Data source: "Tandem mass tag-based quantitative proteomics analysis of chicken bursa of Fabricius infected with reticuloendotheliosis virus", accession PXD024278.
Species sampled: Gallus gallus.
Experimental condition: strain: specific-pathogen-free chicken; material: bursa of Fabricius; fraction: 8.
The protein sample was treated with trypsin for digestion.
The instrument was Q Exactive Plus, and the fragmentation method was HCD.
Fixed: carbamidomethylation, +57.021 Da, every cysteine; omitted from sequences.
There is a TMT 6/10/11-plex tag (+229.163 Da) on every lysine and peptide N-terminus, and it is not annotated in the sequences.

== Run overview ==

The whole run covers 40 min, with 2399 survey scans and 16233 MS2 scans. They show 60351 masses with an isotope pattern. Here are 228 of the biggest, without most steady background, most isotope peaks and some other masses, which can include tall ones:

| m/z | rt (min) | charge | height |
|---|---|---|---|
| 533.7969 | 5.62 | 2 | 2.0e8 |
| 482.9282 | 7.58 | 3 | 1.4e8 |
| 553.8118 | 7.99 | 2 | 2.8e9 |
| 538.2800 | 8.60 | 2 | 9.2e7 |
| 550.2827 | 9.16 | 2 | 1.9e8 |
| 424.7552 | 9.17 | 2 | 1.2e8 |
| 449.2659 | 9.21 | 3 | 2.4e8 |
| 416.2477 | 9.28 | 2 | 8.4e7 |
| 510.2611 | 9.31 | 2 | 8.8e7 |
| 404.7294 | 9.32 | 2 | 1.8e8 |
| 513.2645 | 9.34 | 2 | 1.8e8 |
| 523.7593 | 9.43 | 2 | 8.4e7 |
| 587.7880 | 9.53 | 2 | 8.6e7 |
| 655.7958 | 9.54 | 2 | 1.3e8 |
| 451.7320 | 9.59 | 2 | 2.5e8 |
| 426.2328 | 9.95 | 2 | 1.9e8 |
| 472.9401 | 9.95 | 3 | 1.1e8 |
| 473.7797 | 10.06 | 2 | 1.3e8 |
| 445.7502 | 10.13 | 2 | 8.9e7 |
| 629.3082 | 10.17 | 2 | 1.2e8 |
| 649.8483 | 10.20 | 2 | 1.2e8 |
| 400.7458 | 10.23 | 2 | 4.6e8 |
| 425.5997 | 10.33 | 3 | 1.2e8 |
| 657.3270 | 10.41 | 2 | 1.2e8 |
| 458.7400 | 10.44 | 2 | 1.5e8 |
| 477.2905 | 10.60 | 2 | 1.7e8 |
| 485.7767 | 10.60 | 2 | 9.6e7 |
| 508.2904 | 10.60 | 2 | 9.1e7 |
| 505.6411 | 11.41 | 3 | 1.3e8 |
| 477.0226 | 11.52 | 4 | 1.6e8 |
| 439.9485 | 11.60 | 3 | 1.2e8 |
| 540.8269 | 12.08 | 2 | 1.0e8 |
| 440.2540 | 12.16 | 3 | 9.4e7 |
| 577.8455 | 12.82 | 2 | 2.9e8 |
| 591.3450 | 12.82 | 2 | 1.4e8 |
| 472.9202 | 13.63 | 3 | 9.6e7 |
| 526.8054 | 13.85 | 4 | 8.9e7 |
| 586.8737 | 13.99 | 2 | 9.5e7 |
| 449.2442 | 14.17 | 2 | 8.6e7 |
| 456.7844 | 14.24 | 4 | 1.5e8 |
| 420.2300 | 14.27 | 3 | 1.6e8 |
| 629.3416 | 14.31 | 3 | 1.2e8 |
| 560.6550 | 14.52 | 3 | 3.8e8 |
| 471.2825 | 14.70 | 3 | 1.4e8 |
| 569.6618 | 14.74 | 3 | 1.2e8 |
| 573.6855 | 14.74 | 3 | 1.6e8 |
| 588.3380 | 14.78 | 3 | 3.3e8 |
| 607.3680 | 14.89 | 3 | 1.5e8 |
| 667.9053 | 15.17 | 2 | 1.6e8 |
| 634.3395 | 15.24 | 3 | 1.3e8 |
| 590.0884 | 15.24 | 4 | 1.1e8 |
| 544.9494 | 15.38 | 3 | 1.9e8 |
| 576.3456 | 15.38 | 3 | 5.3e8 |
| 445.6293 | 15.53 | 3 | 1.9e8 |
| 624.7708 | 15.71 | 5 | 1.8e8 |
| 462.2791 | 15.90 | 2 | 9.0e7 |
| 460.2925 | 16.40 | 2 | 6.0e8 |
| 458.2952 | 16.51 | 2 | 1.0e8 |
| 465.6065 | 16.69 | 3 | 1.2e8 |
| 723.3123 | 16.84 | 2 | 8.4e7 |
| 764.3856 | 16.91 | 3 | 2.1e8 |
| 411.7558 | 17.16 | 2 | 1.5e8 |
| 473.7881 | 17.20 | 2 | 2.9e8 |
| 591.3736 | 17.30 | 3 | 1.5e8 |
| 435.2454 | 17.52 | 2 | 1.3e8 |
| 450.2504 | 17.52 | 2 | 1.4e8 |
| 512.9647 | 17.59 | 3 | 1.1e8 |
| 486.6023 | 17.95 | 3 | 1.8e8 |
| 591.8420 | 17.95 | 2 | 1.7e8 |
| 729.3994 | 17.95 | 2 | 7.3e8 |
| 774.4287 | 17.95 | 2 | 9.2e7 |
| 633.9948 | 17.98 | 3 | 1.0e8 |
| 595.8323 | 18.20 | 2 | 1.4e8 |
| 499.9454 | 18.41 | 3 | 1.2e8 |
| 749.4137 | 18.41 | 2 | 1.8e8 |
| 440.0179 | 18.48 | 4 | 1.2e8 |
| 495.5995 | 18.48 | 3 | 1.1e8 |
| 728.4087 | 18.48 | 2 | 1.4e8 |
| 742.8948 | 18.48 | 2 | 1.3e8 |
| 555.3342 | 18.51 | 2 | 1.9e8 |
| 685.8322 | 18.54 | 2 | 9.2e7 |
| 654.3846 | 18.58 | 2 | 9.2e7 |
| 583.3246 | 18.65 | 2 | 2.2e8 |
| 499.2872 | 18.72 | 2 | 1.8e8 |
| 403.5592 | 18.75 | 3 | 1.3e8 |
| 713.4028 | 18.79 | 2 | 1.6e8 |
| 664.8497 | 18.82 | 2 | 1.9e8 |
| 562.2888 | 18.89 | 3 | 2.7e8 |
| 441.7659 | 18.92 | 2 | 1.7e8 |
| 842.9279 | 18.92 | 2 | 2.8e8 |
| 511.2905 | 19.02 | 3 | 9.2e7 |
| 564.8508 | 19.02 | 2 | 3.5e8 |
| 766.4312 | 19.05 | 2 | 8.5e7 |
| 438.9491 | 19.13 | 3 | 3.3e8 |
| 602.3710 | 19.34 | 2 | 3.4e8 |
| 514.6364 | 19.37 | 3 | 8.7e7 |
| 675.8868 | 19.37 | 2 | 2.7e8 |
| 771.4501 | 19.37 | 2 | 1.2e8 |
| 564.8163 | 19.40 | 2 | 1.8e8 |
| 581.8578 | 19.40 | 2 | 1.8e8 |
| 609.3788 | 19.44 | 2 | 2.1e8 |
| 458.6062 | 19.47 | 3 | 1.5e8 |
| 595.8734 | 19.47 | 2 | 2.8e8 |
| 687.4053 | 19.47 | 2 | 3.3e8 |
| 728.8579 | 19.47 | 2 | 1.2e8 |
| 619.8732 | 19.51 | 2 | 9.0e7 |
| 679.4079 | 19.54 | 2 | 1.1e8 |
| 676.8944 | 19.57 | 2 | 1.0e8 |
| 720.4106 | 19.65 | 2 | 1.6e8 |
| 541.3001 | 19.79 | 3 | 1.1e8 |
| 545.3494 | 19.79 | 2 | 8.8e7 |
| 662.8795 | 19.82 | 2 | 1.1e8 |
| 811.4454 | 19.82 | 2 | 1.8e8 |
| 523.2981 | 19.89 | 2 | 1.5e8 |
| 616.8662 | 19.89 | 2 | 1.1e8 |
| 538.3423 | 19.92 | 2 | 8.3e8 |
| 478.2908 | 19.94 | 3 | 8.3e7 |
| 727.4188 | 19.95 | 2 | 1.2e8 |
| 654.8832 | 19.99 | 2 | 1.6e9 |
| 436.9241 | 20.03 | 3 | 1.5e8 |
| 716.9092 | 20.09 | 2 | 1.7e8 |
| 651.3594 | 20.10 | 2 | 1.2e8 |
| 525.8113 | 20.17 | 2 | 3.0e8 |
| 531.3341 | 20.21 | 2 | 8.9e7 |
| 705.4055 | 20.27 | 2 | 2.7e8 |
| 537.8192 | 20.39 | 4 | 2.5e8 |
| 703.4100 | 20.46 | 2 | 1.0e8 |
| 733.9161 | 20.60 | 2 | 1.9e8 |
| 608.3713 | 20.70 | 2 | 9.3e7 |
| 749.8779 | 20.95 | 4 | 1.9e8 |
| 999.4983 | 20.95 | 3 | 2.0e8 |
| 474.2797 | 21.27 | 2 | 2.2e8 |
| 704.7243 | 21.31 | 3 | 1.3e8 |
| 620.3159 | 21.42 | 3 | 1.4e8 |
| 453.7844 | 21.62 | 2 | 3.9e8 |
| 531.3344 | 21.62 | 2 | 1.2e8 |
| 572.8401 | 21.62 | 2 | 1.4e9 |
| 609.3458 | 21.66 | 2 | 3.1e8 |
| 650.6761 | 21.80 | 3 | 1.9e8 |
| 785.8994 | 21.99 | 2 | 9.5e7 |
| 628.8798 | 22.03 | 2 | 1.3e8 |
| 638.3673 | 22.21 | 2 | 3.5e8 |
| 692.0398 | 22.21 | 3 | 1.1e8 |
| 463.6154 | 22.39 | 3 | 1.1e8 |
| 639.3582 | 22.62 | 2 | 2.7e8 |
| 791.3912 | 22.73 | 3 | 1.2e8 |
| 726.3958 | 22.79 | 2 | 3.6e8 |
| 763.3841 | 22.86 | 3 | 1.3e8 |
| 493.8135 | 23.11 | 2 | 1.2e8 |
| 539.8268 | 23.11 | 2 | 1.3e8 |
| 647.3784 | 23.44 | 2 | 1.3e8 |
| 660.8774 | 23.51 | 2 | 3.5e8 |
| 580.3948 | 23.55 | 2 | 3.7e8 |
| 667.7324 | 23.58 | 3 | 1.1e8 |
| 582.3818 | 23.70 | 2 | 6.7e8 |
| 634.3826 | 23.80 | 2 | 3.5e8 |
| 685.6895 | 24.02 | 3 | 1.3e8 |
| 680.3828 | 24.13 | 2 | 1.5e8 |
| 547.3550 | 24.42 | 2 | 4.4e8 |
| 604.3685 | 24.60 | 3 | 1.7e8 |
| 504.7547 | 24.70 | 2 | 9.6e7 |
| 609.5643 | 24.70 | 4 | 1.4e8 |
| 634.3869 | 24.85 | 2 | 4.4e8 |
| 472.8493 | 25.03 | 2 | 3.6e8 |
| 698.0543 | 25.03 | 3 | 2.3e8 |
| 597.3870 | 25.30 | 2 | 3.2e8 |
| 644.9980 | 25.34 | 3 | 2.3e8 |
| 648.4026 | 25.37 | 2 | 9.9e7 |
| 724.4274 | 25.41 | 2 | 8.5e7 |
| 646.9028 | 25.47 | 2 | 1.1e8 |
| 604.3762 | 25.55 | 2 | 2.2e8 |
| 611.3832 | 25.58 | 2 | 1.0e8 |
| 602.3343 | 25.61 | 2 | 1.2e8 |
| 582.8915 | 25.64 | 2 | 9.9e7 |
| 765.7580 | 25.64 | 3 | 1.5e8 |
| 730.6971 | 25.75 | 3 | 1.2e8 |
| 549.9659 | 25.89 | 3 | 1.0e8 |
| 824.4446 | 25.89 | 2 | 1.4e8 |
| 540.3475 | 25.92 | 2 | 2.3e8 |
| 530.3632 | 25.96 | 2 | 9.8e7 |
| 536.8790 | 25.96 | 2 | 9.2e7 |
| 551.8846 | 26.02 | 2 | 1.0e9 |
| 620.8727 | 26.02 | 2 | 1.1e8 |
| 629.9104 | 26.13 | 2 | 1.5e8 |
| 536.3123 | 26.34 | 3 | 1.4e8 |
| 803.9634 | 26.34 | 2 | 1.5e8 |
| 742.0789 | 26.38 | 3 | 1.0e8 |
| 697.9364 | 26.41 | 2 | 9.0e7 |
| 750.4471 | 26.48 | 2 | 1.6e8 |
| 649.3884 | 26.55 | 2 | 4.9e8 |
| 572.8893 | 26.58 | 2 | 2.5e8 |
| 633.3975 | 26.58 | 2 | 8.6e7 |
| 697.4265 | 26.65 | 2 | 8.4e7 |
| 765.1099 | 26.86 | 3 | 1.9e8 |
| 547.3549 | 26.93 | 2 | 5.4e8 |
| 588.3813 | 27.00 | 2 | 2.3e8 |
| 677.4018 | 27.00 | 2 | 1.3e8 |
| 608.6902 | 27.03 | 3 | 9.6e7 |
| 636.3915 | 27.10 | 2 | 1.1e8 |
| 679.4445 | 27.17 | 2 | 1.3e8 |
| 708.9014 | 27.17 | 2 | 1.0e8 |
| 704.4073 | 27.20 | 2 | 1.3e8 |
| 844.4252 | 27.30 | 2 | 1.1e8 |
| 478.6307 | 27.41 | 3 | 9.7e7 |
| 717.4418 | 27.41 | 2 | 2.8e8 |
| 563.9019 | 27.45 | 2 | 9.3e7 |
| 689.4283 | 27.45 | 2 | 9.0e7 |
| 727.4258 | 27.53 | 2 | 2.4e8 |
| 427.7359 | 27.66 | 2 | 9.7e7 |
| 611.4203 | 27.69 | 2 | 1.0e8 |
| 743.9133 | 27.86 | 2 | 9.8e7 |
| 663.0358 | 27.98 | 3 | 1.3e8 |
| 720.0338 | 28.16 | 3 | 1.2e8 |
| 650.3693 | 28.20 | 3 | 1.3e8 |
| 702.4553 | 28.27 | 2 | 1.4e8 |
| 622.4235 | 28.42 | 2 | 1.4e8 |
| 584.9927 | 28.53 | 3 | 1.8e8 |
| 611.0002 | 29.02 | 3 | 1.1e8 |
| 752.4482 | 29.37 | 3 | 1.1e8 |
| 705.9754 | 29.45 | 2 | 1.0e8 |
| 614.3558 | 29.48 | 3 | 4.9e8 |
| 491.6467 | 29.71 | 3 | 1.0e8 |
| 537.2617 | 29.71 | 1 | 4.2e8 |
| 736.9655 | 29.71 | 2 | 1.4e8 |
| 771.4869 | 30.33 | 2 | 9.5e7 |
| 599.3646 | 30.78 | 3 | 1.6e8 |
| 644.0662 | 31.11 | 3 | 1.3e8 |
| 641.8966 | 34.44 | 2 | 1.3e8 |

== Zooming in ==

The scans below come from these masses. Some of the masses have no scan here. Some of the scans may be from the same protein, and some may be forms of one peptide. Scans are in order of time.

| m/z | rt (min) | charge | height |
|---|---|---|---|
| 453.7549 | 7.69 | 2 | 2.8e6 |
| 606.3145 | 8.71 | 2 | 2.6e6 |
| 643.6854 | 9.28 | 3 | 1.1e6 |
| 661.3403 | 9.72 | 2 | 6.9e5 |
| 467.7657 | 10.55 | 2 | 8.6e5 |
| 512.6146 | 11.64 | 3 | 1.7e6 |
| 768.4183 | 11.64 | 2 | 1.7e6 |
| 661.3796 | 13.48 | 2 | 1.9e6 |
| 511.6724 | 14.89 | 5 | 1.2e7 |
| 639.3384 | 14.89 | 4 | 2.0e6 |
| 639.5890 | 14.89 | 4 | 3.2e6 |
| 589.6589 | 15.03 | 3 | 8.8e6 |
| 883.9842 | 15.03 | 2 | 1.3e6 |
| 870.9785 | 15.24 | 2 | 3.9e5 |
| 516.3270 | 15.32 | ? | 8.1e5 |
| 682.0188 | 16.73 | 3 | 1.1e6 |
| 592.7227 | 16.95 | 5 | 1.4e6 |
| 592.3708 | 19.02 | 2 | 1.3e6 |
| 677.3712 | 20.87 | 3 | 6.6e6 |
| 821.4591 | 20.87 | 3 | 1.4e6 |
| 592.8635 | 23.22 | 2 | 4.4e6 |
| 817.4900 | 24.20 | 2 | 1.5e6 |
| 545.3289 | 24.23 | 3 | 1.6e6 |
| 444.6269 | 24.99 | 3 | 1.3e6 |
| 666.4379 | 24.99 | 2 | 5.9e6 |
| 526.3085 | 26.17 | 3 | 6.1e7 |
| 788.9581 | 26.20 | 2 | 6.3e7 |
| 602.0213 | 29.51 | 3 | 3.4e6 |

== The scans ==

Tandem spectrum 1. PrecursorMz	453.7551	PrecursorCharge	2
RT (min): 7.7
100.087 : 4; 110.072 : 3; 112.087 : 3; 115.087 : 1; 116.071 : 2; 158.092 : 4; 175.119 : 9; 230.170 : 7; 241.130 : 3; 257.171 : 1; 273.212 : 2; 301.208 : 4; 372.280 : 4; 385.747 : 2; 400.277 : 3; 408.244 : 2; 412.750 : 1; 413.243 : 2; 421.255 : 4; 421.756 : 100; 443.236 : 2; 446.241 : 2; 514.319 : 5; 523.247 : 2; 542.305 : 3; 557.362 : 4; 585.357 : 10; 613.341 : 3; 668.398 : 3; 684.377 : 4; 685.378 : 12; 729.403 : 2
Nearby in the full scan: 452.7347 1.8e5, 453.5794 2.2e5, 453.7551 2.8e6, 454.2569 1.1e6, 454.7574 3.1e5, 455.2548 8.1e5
Fragment ions: 175.119 -> y1, 301.208 -> b1, 400.277 -> b2, 514.319 -> b4, 585.357 -> b5, 158.092 -> y1-NH3, 443.236 -> y5-CH4SO, 542.305 -> y6-CH4SO, 668.398 -> b6-CH4SO, 273.212 -> a1, 372.280 -> a2, 557.362 -> a5, 421.756 -> p-CH4SO^2, 112.087 -> immonium R-NH3, 230.170 -> tag ion
Suggested sequence: AVGGAM(+15.99)R
Match probability: 80%
Protein: Methylated-DNA--protein-cysteine methyltransferase (MGMT, A0A1D5PYE3), if the peptide is right

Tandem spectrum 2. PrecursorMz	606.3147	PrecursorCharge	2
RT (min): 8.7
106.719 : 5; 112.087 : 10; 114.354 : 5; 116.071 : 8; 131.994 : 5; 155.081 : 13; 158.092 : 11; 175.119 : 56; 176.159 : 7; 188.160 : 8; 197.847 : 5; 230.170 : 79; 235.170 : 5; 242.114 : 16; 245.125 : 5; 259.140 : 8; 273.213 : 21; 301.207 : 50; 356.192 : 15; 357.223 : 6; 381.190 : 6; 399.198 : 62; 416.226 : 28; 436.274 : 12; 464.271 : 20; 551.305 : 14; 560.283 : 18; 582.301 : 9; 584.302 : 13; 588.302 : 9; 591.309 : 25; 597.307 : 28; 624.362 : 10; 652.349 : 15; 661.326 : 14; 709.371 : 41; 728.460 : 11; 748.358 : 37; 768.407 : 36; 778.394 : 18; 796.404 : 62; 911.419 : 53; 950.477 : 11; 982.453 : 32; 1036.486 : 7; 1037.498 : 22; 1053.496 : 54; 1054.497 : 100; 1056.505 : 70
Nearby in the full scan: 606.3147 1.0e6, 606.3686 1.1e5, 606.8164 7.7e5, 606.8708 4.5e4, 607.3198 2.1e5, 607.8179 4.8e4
Fragment ions: 175.119 -> y1, 416.226 -> y4, 560.283 -> y6, 661.326 -> y7, 748.358 -> y8, 911.419 -> y9, 301.207 -> b1, 464.271 -> b2, 551.305 -> b3, 652.349 -> b4, 709.371 -> b5, 796.404 -> b6, 950.477 -> b8, 158.092 -> y1-NH3, 245.125 -> y2-NH3, 399.198 -> y4-NH3, 778.394 -> b6-H2O, 273.213 -> a1, 436.274 -> a2, 768.407 -> a6, 597.307 -> p-H2O^2, 155.081 -> int. PG, 242.114 -> int. GSP, 112.087 -> immonium R-NH3, 230.170 -> tag ion
Suggested sequence: AYSTGSPGSR
Match probability: 99%
Protein: Rho family-interacting cell polarization regulator 1 (FAM65A, A0A8V0ZQV7)

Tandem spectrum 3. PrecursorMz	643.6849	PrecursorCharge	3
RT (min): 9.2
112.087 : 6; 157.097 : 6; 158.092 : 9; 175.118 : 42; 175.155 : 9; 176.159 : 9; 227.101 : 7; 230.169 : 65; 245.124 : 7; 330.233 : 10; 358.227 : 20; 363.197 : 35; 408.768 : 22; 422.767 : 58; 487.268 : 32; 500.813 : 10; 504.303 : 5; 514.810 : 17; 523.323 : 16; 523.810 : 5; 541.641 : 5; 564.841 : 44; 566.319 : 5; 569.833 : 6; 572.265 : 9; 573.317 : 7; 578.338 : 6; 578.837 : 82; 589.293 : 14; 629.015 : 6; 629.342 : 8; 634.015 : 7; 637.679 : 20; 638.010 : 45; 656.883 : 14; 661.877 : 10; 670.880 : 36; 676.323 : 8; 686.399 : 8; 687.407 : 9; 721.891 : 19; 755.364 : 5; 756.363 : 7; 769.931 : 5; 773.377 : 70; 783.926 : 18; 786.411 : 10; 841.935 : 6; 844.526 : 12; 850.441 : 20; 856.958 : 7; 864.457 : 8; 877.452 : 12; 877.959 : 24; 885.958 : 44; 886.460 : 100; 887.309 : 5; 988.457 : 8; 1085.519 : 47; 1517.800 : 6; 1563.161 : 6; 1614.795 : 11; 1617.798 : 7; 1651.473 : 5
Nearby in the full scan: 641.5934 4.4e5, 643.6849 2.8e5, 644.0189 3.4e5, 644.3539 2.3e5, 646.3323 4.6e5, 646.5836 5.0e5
Fragment ions: 175.118 -> y1, 363.197 -> y3, 589.293 -> y5, 676.323 -> y6, 773.377 -> y7, 988.457 -> y9, 1085.519 -> y10, 721.891 -> y11^2, 786.411 -> y12^2, 358.227 -> b1, 487.268 -> b2, 844.526 -> b3, 422.767 -> b3^2, 514.810 -> b5^2, 578.837 -> b6^2, 670.880 -> b8^2, 783.926 -> b10^2, 877.959 -> b12^2, 158.092 -> y1-NH3, 245.124 -> y2-NH3, 572.265 -> y5-NH3, 755.364 -> y7-H2O, 569.833 -> b6-H2O^2, 661.877 -> b8-H2O^2, 330.233 -> a1, 637.679 -> p-H2O^3, 638.010 -> p-NH3^3, 227.101 -> int. PE, 112.087 -> immonium R-NH3, 230.169 -> tag ion
Suggested sequence: QEKPSQPSPETSR
Match probability: 99%
Protein: KIAA1671 (KIAA1671, A0A8V0ZI61)

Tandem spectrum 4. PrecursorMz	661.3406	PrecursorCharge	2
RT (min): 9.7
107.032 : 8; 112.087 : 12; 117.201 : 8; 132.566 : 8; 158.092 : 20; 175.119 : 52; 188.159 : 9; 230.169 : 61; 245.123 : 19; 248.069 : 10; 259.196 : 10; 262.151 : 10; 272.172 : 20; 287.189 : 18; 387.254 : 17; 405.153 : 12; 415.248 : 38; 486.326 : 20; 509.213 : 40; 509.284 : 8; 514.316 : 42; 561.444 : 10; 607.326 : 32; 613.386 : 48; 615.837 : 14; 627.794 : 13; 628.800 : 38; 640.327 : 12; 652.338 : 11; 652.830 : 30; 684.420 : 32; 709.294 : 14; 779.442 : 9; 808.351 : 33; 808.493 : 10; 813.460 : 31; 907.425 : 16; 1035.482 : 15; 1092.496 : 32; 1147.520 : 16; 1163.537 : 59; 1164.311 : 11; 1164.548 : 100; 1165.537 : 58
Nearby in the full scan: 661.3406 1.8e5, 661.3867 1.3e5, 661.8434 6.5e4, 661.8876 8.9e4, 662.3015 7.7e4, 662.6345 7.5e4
Fragment ions: 175.119 -> y1, 262.151 -> y2, 509.213 -> y4, 709.294 -> y6, 808.351 -> y7, 907.425 -> y8, 1035.482 -> y9, 287.189 -> b1, 415.248 -> b2, 514.316 -> b3, 613.386 -> b4, 684.420 -> b5, 813.460 -> b6, 158.092 -> y1-NH3, 245.123 -> y2-NH3, 405.153 -> y3-NH3, 259.196 -> a1, 387.254 -> a2, 486.326 -> a3, 652.338 -> p-H2O^2, 652.830 -> p-NH3^2, 248.069 -> int. SC, 112.087 -> immonium R-NH3, 230.169 -> tag ion
Suggested sequence: GQVVAESCSR
Match probability: 99%
Protein: Sedoheptulokinase (SHPK, A0A8V1ANM6)

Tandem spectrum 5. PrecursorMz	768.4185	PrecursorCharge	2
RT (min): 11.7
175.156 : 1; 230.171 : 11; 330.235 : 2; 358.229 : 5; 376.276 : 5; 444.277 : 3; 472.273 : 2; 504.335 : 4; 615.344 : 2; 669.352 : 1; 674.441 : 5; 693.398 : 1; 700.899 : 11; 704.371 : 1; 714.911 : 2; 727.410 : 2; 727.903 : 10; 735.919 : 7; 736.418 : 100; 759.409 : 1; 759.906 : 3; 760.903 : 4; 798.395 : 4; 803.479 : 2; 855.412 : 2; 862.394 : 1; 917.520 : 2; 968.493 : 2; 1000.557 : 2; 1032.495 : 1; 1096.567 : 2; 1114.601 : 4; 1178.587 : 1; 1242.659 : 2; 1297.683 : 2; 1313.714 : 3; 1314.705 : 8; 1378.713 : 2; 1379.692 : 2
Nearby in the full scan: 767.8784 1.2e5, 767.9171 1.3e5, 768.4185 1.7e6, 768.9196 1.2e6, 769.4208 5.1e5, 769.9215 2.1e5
Fragment ions: 376.276 -> y1, 504.335 -> y2, 674.441 -> y4, 803.479 -> y5, 917.520 -> y6, 358.229 -> b1, 472.273 -> b2, 862.394 -> b5, 1032.495 -> b7, 1000.557 -> y7-CH4SO, 1114.601 -> y8-CH4SO, 669.352 -> b4-CH4SO, 798.395 -> b5-CH4SO, 855.412 -> b6-CH4SO, 330.235 -> a1, 444.277 -> a2, 736.418 -> p-CH4SO^2, 759.409 -> p-H2O^2, 759.906 -> p-NH3^2, 230.171 -> tag ion
Suggested sequence: QNM(+15.99)NEGIQK
Match probability: 99%
Protein: Kinectin (KTN1, Q90631)

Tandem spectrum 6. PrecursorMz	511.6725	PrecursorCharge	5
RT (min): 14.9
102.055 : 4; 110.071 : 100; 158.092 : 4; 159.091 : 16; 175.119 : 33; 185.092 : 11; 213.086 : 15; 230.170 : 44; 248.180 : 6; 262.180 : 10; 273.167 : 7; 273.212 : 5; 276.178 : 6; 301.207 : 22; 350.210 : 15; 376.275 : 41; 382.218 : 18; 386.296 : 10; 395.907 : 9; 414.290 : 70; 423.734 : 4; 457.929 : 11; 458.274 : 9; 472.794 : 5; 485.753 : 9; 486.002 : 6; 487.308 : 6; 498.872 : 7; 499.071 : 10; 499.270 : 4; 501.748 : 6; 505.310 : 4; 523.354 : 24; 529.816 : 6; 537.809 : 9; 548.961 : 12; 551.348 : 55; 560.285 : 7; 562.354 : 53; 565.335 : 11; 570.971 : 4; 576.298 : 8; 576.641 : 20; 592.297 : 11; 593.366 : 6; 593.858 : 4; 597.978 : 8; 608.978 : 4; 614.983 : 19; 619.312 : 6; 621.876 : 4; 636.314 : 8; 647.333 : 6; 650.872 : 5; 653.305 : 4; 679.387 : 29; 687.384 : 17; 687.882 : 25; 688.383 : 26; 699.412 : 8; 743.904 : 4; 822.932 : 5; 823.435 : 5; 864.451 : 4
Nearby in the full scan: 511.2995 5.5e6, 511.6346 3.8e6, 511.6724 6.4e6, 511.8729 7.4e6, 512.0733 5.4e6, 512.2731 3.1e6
Fragment ions: 376.275 -> y1, 562.354 -> y2, 699.412 -> y3, 350.210 -> y3^2, 395.907 -> y5^3, 650.872 -> y6^2, 457.929 -> y7^3, 743.904 -> y8^2, 822.932 -> y10^2, 548.961 -> y10^3, 597.978 -> y11^3, 636.314 -> y12^3, 301.207 -> b1, 414.290 -> b2, 551.348 -> b3, 276.178 -> b3^2, 382.218 -> b5^2, 576.298 -> b12^3, 619.312 -> b13^3, 273.167 -> y2-NH3^2, 273.212 -> a1, 386.296 -> a2, 523.354 -> a3, 498.872 -> p-CH4SO^5, 185.092 -> int. PD-CO, 213.086 -> int. PD, 487.308 -> int. KE, 102.055 -> immonium E, 110.071 -> immonium H, 159.091 -> immonium W, 230.170 -> tag ion, 499.071 -> p-CH4SO^5 iso1, 499.270 -> p-CH4SO^5 iso2, 823.435 -> y10^2 iso1
Suggested sequence: ALHPDM(+15.99)GTDADKEHWK
Match probability: 99%
Protein: L-lactate dehydrogenase A chain (LDHA, P00340)

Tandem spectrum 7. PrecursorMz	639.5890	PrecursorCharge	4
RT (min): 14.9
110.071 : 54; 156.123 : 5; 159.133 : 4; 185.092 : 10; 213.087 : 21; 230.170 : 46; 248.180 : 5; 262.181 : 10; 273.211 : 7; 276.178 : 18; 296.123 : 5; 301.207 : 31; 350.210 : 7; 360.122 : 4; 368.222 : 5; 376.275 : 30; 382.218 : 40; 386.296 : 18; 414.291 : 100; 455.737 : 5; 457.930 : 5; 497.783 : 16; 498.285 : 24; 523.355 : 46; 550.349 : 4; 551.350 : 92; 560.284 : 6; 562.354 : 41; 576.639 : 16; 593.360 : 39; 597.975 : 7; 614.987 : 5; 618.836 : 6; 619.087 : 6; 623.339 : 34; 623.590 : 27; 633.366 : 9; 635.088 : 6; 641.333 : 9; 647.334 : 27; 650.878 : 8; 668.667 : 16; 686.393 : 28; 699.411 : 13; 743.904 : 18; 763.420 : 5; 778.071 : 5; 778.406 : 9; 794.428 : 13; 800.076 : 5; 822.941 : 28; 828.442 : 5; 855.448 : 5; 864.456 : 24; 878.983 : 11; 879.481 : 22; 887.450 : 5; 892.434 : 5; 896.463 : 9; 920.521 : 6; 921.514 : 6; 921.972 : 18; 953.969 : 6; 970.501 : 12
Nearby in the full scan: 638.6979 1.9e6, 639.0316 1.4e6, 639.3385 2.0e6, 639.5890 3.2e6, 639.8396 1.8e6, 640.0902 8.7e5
Fragment ions: 376.275 -> y1, 562.354 -> y2, 699.411 -> y3, 350.210 -> y3^2, 593.360 -> y5^2, 650.878 -> y6^2, 686.393 -> y7^2, 457.930 -> y7^3, 743.904 -> y8^2, 794.428 -> y9^2, 822.941 -> y10^2, 896.463 -> y11^2, 597.975 -> y11^3, 953.969 -> y12^2, 668.667 -> y13^3, 301.207 -> b1, 414.291 -> b2, 551.350 -> b3, 276.178 -> b3^2, 382.218 -> b5^2, 455.737 -> b6^2, 864.456 -> y11-CH4SO^2, 887.450 -> y11-H2O^2, 921.972 -> y12-CH4SO^2, 273.211 -> a1, 386.296 -> a2, 523.355 -> a3, 623.339 -> p-CH4SO^4, 635.088 -> p-NH3^4, 185.092 -> int. PD-CO, 213.087 -> int. PD, 360.122 -> int. PDM(+15.99), 110.071 -> immonium H, 230.170 -> tag ion, 623.590 -> p-CH4SO^4 iso1
Suggested sequence: ALHPDM(+15.99)GTDADKEHWK isolated at M+1
Match probability: 99%
Protein: L-lactate dehydrogenase A chain (LDHA, P00340)

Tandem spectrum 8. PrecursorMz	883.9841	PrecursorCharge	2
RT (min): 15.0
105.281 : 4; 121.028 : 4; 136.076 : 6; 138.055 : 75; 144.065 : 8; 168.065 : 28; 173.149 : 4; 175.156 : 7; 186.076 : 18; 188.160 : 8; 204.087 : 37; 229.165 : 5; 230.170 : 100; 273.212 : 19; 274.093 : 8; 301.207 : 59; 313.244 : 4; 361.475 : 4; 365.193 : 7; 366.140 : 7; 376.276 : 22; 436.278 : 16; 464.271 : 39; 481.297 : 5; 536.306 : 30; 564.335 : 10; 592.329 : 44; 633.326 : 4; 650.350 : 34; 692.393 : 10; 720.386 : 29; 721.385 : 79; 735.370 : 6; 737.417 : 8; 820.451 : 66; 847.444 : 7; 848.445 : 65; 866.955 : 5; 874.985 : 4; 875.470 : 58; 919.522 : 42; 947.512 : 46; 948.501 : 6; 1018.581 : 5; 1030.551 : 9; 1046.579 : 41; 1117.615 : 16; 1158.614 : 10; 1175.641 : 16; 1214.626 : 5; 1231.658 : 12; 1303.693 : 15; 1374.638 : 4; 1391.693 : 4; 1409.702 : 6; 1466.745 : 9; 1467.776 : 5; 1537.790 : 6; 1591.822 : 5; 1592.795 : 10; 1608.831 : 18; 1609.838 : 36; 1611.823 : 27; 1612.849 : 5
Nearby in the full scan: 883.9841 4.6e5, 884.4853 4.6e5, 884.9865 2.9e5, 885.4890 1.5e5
Fragment ions: 376.276 -> y1, 536.306 -> y2, 650.350 -> y3, 721.385 -> y4, 820.451 -> y5, 919.522 -> y6, 1175.641 -> y8, 1303.693 -> y9, 301.207 -> b1, 464.271 -> b2, 592.329 -> b3, 720.386 -> b4, 848.445 -> b5, 947.512 -> b6, 1046.579 -> b7, 1117.615 -> b8, 1231.658 -> b9, 1391.693 -> b10, 633.326 -> y3-NH3, 1030.551 -> y7-NH3, 1158.614 -> y8-NH3, 1214.626 -> b9-NH3, 273.212 -> a1, 436.278 -> a2, 564.335 -> a3, 692.393 -> a4, 1018.581 -> a7, 874.985 -> p-H2O^2, 875.470 -> p-NH3^2, 136.076 -> immonium Y, 230.170 -> tag ion
Suggested sequence: AYQQQVVANCK
Match probability: 99%
Protein: Serine hydroxymethyltransferase (SHMT1, A0A8V0YWC0)

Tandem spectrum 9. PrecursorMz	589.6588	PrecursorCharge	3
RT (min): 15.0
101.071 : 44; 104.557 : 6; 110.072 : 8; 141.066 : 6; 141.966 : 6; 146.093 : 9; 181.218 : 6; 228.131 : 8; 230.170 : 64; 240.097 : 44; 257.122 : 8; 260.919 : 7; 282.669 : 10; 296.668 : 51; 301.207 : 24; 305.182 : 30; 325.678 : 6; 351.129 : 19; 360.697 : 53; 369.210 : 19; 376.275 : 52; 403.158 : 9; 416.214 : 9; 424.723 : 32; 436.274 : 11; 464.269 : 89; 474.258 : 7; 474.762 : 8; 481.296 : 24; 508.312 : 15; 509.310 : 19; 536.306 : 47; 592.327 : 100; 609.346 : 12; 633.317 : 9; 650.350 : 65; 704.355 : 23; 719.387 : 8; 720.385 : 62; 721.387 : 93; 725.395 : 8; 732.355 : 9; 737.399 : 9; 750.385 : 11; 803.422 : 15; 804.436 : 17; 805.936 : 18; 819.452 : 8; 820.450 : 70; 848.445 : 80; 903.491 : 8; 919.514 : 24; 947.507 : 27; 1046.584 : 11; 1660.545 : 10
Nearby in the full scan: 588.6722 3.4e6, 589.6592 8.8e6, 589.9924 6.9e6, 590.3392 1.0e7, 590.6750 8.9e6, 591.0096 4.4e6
Same neutral mass as scan 8, at another charge and at about the same time. Recurring here: that scan's b6, b7, y1, y2, y3, y4, y5 and y6.
Fragment ions: 376.275 -> y1, 536.306 -> y2, 650.350 -> y3, 325.678 -> y3^2, 721.387 -> y4, 820.450 -> y5, 919.514 -> y6, 301.207 -> b1, 464.269 -> b2, 592.327 -> b3, 720.385 -> b4, 848.445 -> b5, 947.507 -> b6, 1046.584 -> b7, 633.317 -> y3-NH3, 704.355 -> y4-NH3, 803.422 -> y5-NH3, 436.274 -> a2, 228.131 -> int. QV, 257.122 -> int. QQ, 101.071 -> immonium Q, 230.170 -> tag ion
Suggested sequence: AYQQQVVANCK
Match probability: 99%
Protein: Serine hydroxymethyltransferase (SHMT1, A0A8V0YWC0)

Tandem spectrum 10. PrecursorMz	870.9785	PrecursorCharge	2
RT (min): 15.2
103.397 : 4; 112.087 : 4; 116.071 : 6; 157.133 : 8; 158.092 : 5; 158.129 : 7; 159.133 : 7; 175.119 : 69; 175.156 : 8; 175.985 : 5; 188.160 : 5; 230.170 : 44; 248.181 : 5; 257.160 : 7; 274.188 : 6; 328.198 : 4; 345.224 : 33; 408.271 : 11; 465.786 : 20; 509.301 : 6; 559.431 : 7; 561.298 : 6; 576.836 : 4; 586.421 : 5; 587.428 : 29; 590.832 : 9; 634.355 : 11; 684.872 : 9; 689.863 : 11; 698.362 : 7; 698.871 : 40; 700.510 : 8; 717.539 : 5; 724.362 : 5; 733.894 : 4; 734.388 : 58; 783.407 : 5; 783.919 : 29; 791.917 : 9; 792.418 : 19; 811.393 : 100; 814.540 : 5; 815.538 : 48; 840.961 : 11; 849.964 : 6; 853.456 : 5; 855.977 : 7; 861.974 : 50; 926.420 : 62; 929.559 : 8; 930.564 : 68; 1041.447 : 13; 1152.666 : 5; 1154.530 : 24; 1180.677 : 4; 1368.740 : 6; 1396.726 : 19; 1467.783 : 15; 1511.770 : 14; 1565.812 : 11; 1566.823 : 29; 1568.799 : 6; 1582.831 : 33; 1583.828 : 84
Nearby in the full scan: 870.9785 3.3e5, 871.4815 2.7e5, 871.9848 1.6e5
Fragment ions: 175.119 -> y1, 274.188 -> y2, 345.224 -> y3, 561.298 -> y5, 724.362 -> y6, 811.393 -> y7, 926.420 -> y8, 1041.447 -> y9, 1154.530 -> y10, 587.428 -> b1, 700.510 -> b2, 815.538 -> b3, 930.564 -> b4, 509.301 -> b5^2, 590.832 -> b6^2, 634.355 -> b7^2, 1396.726 -> b8, 698.871 -> b8^2, 1467.783 -> b9, 734.388 -> b9^2, 783.919 -> b10^2, 158.092 -> y1-NH3, 257.160 -> y2-NH3, 328.198 -> y3-NH3, 689.863 -> b8-H2O^2, 559.431 -> a1, 1368.740 -> a8, 861.974 -> p-H2O^2, 112.087 -> immonium R-NH3, 230.170 -> tag ion
Suggested sequence: KLDDSYSEAVR
Match probability: 99%
Protein: Kinectin (KTN1, Q90631)

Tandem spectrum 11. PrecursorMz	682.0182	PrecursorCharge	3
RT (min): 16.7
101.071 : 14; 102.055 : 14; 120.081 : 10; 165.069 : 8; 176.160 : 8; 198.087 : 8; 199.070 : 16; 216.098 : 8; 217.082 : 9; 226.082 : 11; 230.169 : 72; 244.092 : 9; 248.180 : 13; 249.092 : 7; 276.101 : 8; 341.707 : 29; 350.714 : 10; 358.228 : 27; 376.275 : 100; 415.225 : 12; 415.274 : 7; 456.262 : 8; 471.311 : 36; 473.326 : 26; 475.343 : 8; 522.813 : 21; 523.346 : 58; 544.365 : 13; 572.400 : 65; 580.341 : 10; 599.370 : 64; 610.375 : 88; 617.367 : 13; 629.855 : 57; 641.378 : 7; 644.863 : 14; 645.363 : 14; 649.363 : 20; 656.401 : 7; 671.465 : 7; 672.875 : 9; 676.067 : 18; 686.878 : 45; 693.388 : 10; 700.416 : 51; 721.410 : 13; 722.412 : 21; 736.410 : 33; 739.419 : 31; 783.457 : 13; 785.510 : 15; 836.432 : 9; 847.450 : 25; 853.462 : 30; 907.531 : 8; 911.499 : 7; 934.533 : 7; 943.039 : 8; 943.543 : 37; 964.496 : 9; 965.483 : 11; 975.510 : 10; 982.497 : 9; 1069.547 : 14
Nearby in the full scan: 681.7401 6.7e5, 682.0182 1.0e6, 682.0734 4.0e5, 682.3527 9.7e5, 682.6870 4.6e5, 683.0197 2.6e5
Fragment ions: 376.275 -> y1, 523.346 -> y2, 610.375 -> y3, 739.419 -> y4, 853.462 -> y5, 982.497 -> y6, 358.228 -> b1, 471.311 -> b2, 599.370 -> b3, 700.416 -> b4, 847.450 -> b5, 975.510 -> b6, 721.410 -> y4-H2O, 836.432 -> y5-NH3, 964.496 -> y6-H2O, 965.483 -> y6-NH3, 783.457 -> b5-CH4SO, 198.087 -> int. QS-H2O, 199.070 -> int. SE-H2O, 216.098 -> int. QS, 217.082 -> int. SE, 226.082 -> int. EN-H2O, 244.092 -> int. EN, 249.092 -> int. TM(+15.99), 276.101 -> int. M(+15.99)Q, 101.071 -> immonium Q, 102.055 -> immonium E, 120.081 -> immonium F, 230.169 -> tag ion
Suggested sequence: QLQTM(+15.99)QSENESFK
Match probability: 99%
Protein: Kinectin (KTN1, Q90631)

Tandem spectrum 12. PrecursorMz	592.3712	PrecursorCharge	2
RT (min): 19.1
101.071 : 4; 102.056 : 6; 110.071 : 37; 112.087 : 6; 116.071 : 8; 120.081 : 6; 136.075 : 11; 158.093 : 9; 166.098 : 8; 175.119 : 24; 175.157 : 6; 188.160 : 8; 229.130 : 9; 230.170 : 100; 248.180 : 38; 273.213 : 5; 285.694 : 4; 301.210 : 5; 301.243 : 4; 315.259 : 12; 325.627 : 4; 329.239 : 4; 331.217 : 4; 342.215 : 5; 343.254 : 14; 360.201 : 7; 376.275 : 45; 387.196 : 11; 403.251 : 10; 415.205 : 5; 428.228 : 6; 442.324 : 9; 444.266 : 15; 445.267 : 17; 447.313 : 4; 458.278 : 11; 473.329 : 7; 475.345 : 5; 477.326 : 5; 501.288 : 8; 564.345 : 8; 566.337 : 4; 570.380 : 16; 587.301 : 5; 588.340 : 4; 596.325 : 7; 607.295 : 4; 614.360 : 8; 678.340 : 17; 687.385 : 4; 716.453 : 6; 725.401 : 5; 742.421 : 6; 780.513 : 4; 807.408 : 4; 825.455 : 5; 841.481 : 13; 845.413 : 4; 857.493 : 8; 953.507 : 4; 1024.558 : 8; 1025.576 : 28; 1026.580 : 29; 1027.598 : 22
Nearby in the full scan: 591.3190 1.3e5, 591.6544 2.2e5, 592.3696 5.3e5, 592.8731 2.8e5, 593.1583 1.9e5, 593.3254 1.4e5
Fragment ions: 175.119 -> y1, 614.360 -> y5, 742.421 -> y6, 841.481 -> y7, 343.254 -> b1, 442.324 -> b2, 570.380 -> b3, 780.513 -> b5, 158.093 -> y1-NH3, 387.196 -> y3-NH3, 725.401 -> y6-NH3, 315.259 -> a1, 101.071 -> immonium Q, 112.087 -> immonium R-NH3, 230.170 -> tag ion
Suggested sequence: IVQPLQTR
Match probability: 75%
Protein: Flavin-containing monooxygenase 5 (DM5L, A0A8V0YK51), if the peptide is right

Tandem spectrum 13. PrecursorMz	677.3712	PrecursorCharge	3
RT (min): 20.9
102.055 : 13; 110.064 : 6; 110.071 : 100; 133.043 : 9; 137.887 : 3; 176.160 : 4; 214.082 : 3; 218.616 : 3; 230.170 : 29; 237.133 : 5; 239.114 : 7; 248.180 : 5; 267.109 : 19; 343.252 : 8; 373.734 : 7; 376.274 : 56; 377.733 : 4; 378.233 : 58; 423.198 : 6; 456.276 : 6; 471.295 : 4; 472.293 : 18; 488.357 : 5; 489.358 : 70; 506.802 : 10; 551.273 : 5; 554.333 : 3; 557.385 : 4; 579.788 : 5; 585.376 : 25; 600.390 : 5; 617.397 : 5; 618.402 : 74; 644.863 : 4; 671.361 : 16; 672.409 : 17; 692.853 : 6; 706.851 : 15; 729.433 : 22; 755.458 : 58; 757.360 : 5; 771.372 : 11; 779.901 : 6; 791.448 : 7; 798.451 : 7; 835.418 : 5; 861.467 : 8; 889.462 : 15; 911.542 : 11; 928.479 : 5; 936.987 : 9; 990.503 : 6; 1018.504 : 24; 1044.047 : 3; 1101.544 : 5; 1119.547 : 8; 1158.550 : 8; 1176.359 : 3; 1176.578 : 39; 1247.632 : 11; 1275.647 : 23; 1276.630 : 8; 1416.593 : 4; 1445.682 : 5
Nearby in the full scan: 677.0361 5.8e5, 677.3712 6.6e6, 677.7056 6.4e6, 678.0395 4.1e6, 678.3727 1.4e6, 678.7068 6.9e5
Fragment ions: 376.274 -> y1, 489.358 -> y2, 618.402 -> y3, 755.458 -> y4, 378.233 -> y4^2, 911.542 -> y6, 456.276 -> y6^2, 506.802 -> y7^2, 779.901 -> y12^2, 343.252 -> b1, 472.293 -> b2, 585.376 -> b3, 672.409 -> b4, 729.433 -> b5, 889.462 -> b6, 1018.504 -> b7, 1119.547 -> b8, 1176.578 -> b9, 1275.647 -> b10, 706.851 -> b11^2, 771.372 -> b12^2, 600.390 -> y3-H2O, 835.418 -> y13-H2O^2, 1101.544 -> b8-H2O, 1158.550 -> b9-H2O, 557.385 -> a3, 861.467 -> a6, 990.503 -> a7, 671.361 -> p-H2O^3, 237.133 -> int. VH, 239.114 -> int. HE-CO, 267.109 -> int. HE, 423.198 -> int. GVHE, 102.055 -> immonium E, 110.071 -> immonium H, 133.043 -> immonium C(cam), 230.170 -> tag ion
Suggested sequence: LEISGCETGVHEIK
Match probability: 99%
Protein: Methylated-DNA--protein-cysteine methyltransferase (MGMT, A0A1D5PYE3)

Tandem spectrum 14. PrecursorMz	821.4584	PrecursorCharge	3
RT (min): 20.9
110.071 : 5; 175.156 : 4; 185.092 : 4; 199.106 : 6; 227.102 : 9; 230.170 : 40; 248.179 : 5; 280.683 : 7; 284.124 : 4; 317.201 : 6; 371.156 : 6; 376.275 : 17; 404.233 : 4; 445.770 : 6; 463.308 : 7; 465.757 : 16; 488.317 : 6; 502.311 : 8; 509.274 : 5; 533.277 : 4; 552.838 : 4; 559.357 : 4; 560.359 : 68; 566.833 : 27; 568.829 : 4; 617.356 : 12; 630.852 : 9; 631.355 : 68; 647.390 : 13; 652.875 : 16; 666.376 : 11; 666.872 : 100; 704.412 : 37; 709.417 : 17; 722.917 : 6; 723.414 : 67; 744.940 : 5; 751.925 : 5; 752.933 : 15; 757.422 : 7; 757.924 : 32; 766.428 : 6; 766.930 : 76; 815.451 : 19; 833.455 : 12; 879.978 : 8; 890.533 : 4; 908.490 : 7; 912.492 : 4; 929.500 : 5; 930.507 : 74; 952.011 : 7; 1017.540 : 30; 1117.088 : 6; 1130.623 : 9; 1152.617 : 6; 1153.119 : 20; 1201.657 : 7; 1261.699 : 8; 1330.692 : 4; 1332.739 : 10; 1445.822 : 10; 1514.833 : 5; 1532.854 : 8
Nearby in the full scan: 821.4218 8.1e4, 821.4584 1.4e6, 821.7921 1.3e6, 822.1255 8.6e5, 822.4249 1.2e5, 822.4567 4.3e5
Fragment ions: 376.275 -> y1, 463.308 -> y2, 560.359 -> y3, 280.683 -> y3^2, 647.390 -> y4, 704.412 -> y5, 833.455 -> y6, 930.507 -> y7, 465.757 -> y7^2, 1017.540 -> y8, 509.274 -> y8^2, 1130.623 -> y9, 1201.657 -> y10, 1330.692 -> y11, 317.201 -> b1, 404.233 -> b2, 533.277 -> b3, 890.533 -> b4, 445.770 -> b4^2, 502.311 -> b5^2, 566.833 -> b6^2, 1261.699 -> b7, 631.355 -> b7^2, 1332.739 -> b8, 666.872 -> b8^2, 1445.822 -> b9, 723.414 -> b9^2, 1532.854 -> b10, 766.930 -> b10^2, 815.451 -> b11^2, 879.978 -> b12^2, 908.490 -> b13^2, 952.011 -> b14^2, 912.492 -> y7-H2O, 1514.833 -> b10-H2O, 757.924 -> b10-H2O^2, 185.092 -> int. SP, 199.106 -> int. PE-CO, 227.102 -> int. PE, 284.124 -> int. PEG, 371.156 -> int. SPEG, 230.170 -> tag ion
Suggested sequence: SSEKIEEALSPEGSPSK
Match probability: 99%
Protein: Gamma adducin (Add3, Q8AVB3)

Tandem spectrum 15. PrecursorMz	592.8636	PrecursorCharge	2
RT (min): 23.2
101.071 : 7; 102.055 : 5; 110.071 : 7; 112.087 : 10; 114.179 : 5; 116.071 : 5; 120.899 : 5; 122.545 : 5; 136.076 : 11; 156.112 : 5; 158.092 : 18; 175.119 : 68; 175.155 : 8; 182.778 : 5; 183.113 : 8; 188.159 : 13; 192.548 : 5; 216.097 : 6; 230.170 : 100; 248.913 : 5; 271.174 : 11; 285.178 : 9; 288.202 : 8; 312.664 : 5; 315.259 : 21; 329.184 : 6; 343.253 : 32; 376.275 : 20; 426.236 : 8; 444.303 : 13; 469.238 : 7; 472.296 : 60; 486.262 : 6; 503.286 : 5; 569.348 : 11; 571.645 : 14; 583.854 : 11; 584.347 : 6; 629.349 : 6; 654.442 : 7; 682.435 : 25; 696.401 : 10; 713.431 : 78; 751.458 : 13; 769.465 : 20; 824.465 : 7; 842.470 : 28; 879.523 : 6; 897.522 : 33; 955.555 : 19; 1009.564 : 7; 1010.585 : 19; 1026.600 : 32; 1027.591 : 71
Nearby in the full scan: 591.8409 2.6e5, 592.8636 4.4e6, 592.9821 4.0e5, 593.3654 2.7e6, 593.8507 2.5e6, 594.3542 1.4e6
Fragment ions: 175.119 -> y1, 288.202 -> y2, 713.431 -> y6, 842.470 -> y7, 343.253 -> b1, 472.296 -> b2, 569.348 -> b3, 682.435 -> b4, 769.465 -> b5, 897.522 -> b6, 158.092 -> y1-NH3, 271.174 -> y2-NH3, 486.262 -> y4-NH3, 696.401 -> y6-NH3, 824.465 -> y7-H2O, 751.458 -> b5-H2O, 315.259 -> a1, 444.303 -> a2, 654.442 -> a4, 583.854 -> p-H2O^2, 584.347 -> p-NH3^2, 216.097 -> int. SQ, 329.184 -> int. LSQ, 426.236 -> int. PLSQ, 101.071 -> immonium Q, 102.055 -> immonium E, 112.087 -> immonium R-NH3, 230.170 -> tag ion
Suggested sequence: LEPLSQIR
Match probability: 99%
Protein: Cation-dependent mannose-6-phosphate receptor (M6PR, A0A8V0ZSC0)

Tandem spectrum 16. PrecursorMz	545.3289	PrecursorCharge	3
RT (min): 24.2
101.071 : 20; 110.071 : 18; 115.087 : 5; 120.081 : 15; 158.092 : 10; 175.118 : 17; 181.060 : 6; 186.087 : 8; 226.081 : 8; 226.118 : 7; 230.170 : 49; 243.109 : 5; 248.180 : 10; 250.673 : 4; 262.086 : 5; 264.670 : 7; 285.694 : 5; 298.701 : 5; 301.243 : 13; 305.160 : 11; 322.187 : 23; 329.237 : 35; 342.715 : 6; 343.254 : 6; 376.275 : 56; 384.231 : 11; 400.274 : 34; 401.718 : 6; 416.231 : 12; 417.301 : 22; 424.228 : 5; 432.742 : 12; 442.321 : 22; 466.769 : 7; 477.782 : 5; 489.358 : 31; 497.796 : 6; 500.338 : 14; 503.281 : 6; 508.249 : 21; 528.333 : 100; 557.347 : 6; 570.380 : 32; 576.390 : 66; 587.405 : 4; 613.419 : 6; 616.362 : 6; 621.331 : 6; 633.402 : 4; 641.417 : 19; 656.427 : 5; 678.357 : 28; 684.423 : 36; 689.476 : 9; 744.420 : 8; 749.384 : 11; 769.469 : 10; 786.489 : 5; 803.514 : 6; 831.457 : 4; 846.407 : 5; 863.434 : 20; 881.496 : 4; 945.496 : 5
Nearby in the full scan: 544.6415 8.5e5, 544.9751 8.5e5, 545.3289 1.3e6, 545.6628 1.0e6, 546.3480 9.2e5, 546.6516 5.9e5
Fragment ions: 376.275 -> y1, 489.358 -> y2, 576.390 -> y3, 689.476 -> y4, 803.514 -> y5, 329.237 -> b1, 442.321 -> b2, 570.380 -> b3, 684.423 -> b4, 831.457 -> b5, 945.496 -> b6, 786.489 -> y5-NH3, 466.769 -> y6-H2O^2, 881.496 -> b6-CH4SO, 301.243 -> a1, 656.427 -> a4, 101.071 -> immonium Q, 230.170 -> tag ion
Suggested sequence: VLQNM(+15.99)NLSLK
Match probability: 99%
Protein: Kinectin (KTN1, Q90631)

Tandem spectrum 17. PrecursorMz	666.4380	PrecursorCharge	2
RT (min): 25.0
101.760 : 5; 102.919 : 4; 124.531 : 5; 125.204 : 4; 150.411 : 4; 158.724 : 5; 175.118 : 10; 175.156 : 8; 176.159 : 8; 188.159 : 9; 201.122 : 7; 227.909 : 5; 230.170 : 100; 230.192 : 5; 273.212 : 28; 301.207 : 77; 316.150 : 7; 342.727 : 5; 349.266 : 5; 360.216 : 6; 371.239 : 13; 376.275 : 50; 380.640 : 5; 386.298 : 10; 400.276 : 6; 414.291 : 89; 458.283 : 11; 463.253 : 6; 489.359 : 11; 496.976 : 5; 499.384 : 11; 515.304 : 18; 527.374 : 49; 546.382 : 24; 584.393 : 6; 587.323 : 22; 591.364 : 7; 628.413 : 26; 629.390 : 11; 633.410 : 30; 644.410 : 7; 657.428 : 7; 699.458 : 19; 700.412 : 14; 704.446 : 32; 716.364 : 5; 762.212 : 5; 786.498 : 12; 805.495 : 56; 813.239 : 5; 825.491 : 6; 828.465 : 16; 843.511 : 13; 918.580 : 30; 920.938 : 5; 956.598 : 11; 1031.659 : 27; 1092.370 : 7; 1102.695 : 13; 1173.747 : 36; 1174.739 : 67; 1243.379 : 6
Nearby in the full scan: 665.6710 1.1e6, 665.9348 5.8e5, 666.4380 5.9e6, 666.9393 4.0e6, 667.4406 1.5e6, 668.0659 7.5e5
Fragment ions: 376.275 -> y1, 489.359 -> y2, 546.382 -> y3, 633.410 -> y4, 704.446 -> y5, 805.495 -> y6, 918.580 -> y7, 1031.659 -> y8, 301.207 -> b1, 414.291 -> b2, 527.374 -> b3, 699.458 -> b5, 786.498 -> b6, 843.511 -> b7, 956.598 -> b8, 825.491 -> b7-H2O, 273.212 -> a1, 386.298 -> a2, 499.384 -> a3, 657.428 -> p-H2O^2, 230.170 -> tag ion
Suggested sequence: ALITASGLK
Match probability: 99%
Protein: Succinate--CoA ligase [ADP-forming] subunit beta, mitochondrial (SUCLA2, Q5F3B9)

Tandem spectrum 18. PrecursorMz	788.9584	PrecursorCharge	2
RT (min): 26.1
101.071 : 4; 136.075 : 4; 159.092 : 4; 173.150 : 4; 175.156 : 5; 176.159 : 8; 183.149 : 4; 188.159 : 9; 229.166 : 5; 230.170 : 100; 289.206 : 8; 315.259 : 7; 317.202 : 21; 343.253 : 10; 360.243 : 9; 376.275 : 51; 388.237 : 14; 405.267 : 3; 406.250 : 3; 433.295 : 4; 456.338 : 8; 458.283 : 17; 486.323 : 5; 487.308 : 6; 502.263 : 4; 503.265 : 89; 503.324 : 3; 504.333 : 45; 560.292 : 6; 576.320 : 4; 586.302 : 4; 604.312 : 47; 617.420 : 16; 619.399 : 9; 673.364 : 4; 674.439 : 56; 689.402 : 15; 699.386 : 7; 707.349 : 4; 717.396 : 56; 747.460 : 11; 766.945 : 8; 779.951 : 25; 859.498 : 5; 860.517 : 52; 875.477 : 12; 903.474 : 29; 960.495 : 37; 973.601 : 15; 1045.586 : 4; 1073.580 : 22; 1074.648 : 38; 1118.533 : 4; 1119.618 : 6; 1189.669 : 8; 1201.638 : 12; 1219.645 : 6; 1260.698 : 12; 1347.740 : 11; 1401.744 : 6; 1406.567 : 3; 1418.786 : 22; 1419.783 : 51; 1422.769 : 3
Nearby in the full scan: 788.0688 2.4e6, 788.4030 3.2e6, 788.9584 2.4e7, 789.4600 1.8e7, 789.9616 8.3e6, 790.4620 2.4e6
Fragment ions: 376.275 -> y1, 504.333 -> y2, 617.420 -> y3, 674.439 -> y4, 860.517 -> y5, 973.601 -> y6, 487.308 -> y6^2, 1074.648 -> y7, 1189.669 -> y8, 317.202 -> b1, 388.237 -> b2, 503.265 -> b3, 604.312 -> b4, 717.396 -> b5, 903.474 -> b6, 960.495 -> b7, 1073.580 -> b8, 1201.638 -> b9, 486.323 -> y2-H2O, 586.302 -> b4-H2O, 699.386 -> b5-H2O, 289.206 -> a1, 360.243 -> a2, 576.320 -> a4, 689.402 -> a5, 875.477 -> a6, 1045.586 -> a8, 779.951 -> p-H2O^2, 101.071 -> immonium Q, 159.092 -> immonium W, 230.170 -> tag ion
Suggested sequence: SADTLWGIQK
Match probability: 99%
Protein: L-lactate dehydrogenase A chain (LDHA, P00340)

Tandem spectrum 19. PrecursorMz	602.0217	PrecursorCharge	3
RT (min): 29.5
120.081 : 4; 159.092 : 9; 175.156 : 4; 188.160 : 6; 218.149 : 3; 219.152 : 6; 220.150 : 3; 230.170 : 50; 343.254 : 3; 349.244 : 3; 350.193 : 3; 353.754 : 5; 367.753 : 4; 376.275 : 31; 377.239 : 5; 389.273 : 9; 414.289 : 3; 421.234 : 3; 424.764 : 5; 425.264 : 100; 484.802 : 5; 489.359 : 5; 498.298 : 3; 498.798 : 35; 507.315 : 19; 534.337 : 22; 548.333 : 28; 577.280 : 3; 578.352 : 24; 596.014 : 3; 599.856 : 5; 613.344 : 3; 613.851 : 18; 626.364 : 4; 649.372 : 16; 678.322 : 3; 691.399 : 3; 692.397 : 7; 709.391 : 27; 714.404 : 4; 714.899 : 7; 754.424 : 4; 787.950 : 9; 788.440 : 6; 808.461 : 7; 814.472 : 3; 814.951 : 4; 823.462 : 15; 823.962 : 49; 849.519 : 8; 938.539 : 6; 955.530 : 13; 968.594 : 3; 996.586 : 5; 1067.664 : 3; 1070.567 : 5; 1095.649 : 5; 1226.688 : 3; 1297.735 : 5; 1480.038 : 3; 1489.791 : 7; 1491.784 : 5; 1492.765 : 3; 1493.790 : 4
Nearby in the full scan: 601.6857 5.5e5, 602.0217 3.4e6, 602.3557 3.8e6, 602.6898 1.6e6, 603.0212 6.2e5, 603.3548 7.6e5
Fragment ions: 376.275 -> y1, 507.315 -> y2, 578.352 -> y3, 709.391 -> y4, 808.461 -> y5, 955.530 -> y6, 1070.567 -> y7, 714.404 -> y8^2, 377.239 -> b1, 367.753 -> b2^2, 849.519 -> b3, 425.264 -> b3^2, 996.586 -> b4, 498.798 -> b4^2, 1095.649 -> b5, 548.333 -> b5^2, 1226.688 -> b6, 613.851 -> b6^2, 1297.735 -> b7, 649.372 -> b7^2, 714.899 -> b8^2, 349.244 -> a1, 968.594 -> a4, 1067.664 -> a5, 596.014 -> p-H2O^3, 120.081 -> immonium F, 230.170 -> tag ion
Suggested sequence: FKDFVMAMK
Match probability: 99%
Protein: Kinectin (KTN1, Q90631)

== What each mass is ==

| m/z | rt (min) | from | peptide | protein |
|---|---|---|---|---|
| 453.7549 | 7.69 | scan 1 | AVGGAM(+15.99)R (uncertain) | MGMT, if the peptide is right |
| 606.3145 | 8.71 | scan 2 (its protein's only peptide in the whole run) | AYSTGSPGSR | FAM65A (rests on one peptide) |
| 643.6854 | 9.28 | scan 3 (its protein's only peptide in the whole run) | QEKPSQPSPETSR | KIAA1671 (A0A8V0ZI61) (rests on one peptide) |
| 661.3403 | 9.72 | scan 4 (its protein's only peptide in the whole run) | GQVVAESCSR | SHPK (rests on one peptide) |
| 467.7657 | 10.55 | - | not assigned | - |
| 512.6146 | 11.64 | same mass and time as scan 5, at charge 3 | QNM(+15.99)NEGIQK | KTN1 |
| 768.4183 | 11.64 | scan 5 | QNM(+15.99)NEGIQK | KTN1 |
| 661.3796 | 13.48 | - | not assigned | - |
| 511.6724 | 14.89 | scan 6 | ALHPDM(+15.99)GTDADKEHWK | LDHA |
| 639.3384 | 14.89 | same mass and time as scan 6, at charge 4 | ALHPDM(+15.99)GTDADKEHWK | LDHA |
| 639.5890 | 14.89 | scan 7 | ALHPDM(+15.99)GTDADKEHWK isolated at M+1 | LDHA |
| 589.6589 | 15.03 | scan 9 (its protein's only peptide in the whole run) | AYQQQVVANCK | SHMT1 (rests on one peptide) |
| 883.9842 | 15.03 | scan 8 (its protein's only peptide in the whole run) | AYQQQVVANCK | SHMT1 (rests on one peptide) |
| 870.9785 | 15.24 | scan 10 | KLDDSYSEAVR | KTN1 |
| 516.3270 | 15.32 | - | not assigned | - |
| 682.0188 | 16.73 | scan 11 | QLQTM(+15.99)QSENESFK | KTN1 |
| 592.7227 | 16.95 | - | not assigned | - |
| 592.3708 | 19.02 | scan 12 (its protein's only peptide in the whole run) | IVQPLQTR (uncertain) | DM5L, if the peptide is right (rests on one peptide) |
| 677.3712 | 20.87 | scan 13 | LEISGCETGVHEIK | MGMT |
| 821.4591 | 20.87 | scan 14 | SSEKIEEALSPEGSPSK | Add3 |
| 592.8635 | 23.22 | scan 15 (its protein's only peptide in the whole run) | LEPLSQIR | M6PR (rests on one peptide) |
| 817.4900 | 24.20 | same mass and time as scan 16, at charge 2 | VLQNM(+15.99)NLSLK | KTN1 |
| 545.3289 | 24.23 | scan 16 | VLQNM(+15.99)NLSLK | KTN1 |
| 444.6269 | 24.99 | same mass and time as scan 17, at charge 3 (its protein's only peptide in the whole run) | ALITASGLK | SUCLA2 (rests on one peptide) |
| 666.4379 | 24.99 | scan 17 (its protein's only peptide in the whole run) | ALITASGLK | SUCLA2 (rests on one peptide) |
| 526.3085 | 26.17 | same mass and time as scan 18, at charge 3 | SADTLWGIQK | LDHA |
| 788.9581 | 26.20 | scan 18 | SADTLWGIQK | LDHA |
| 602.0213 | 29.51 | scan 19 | FKDFVMAMK | KTN1 |

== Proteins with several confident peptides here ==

- Scans 5, 10, 11, 16 and 19: 5 peptides of Kinectin (KTN1, Q90631). These scans cover residues 251-259, 278-286, 633-642, 968-980 and 1246-1256 of its 1364 residues.
- Scans 6, 7 and 18: 2 peptides of L-lactate dehydrogenase A chain (LDHA, P00340). These scans cover residues 213-228 and 319-328 of its 332 residues.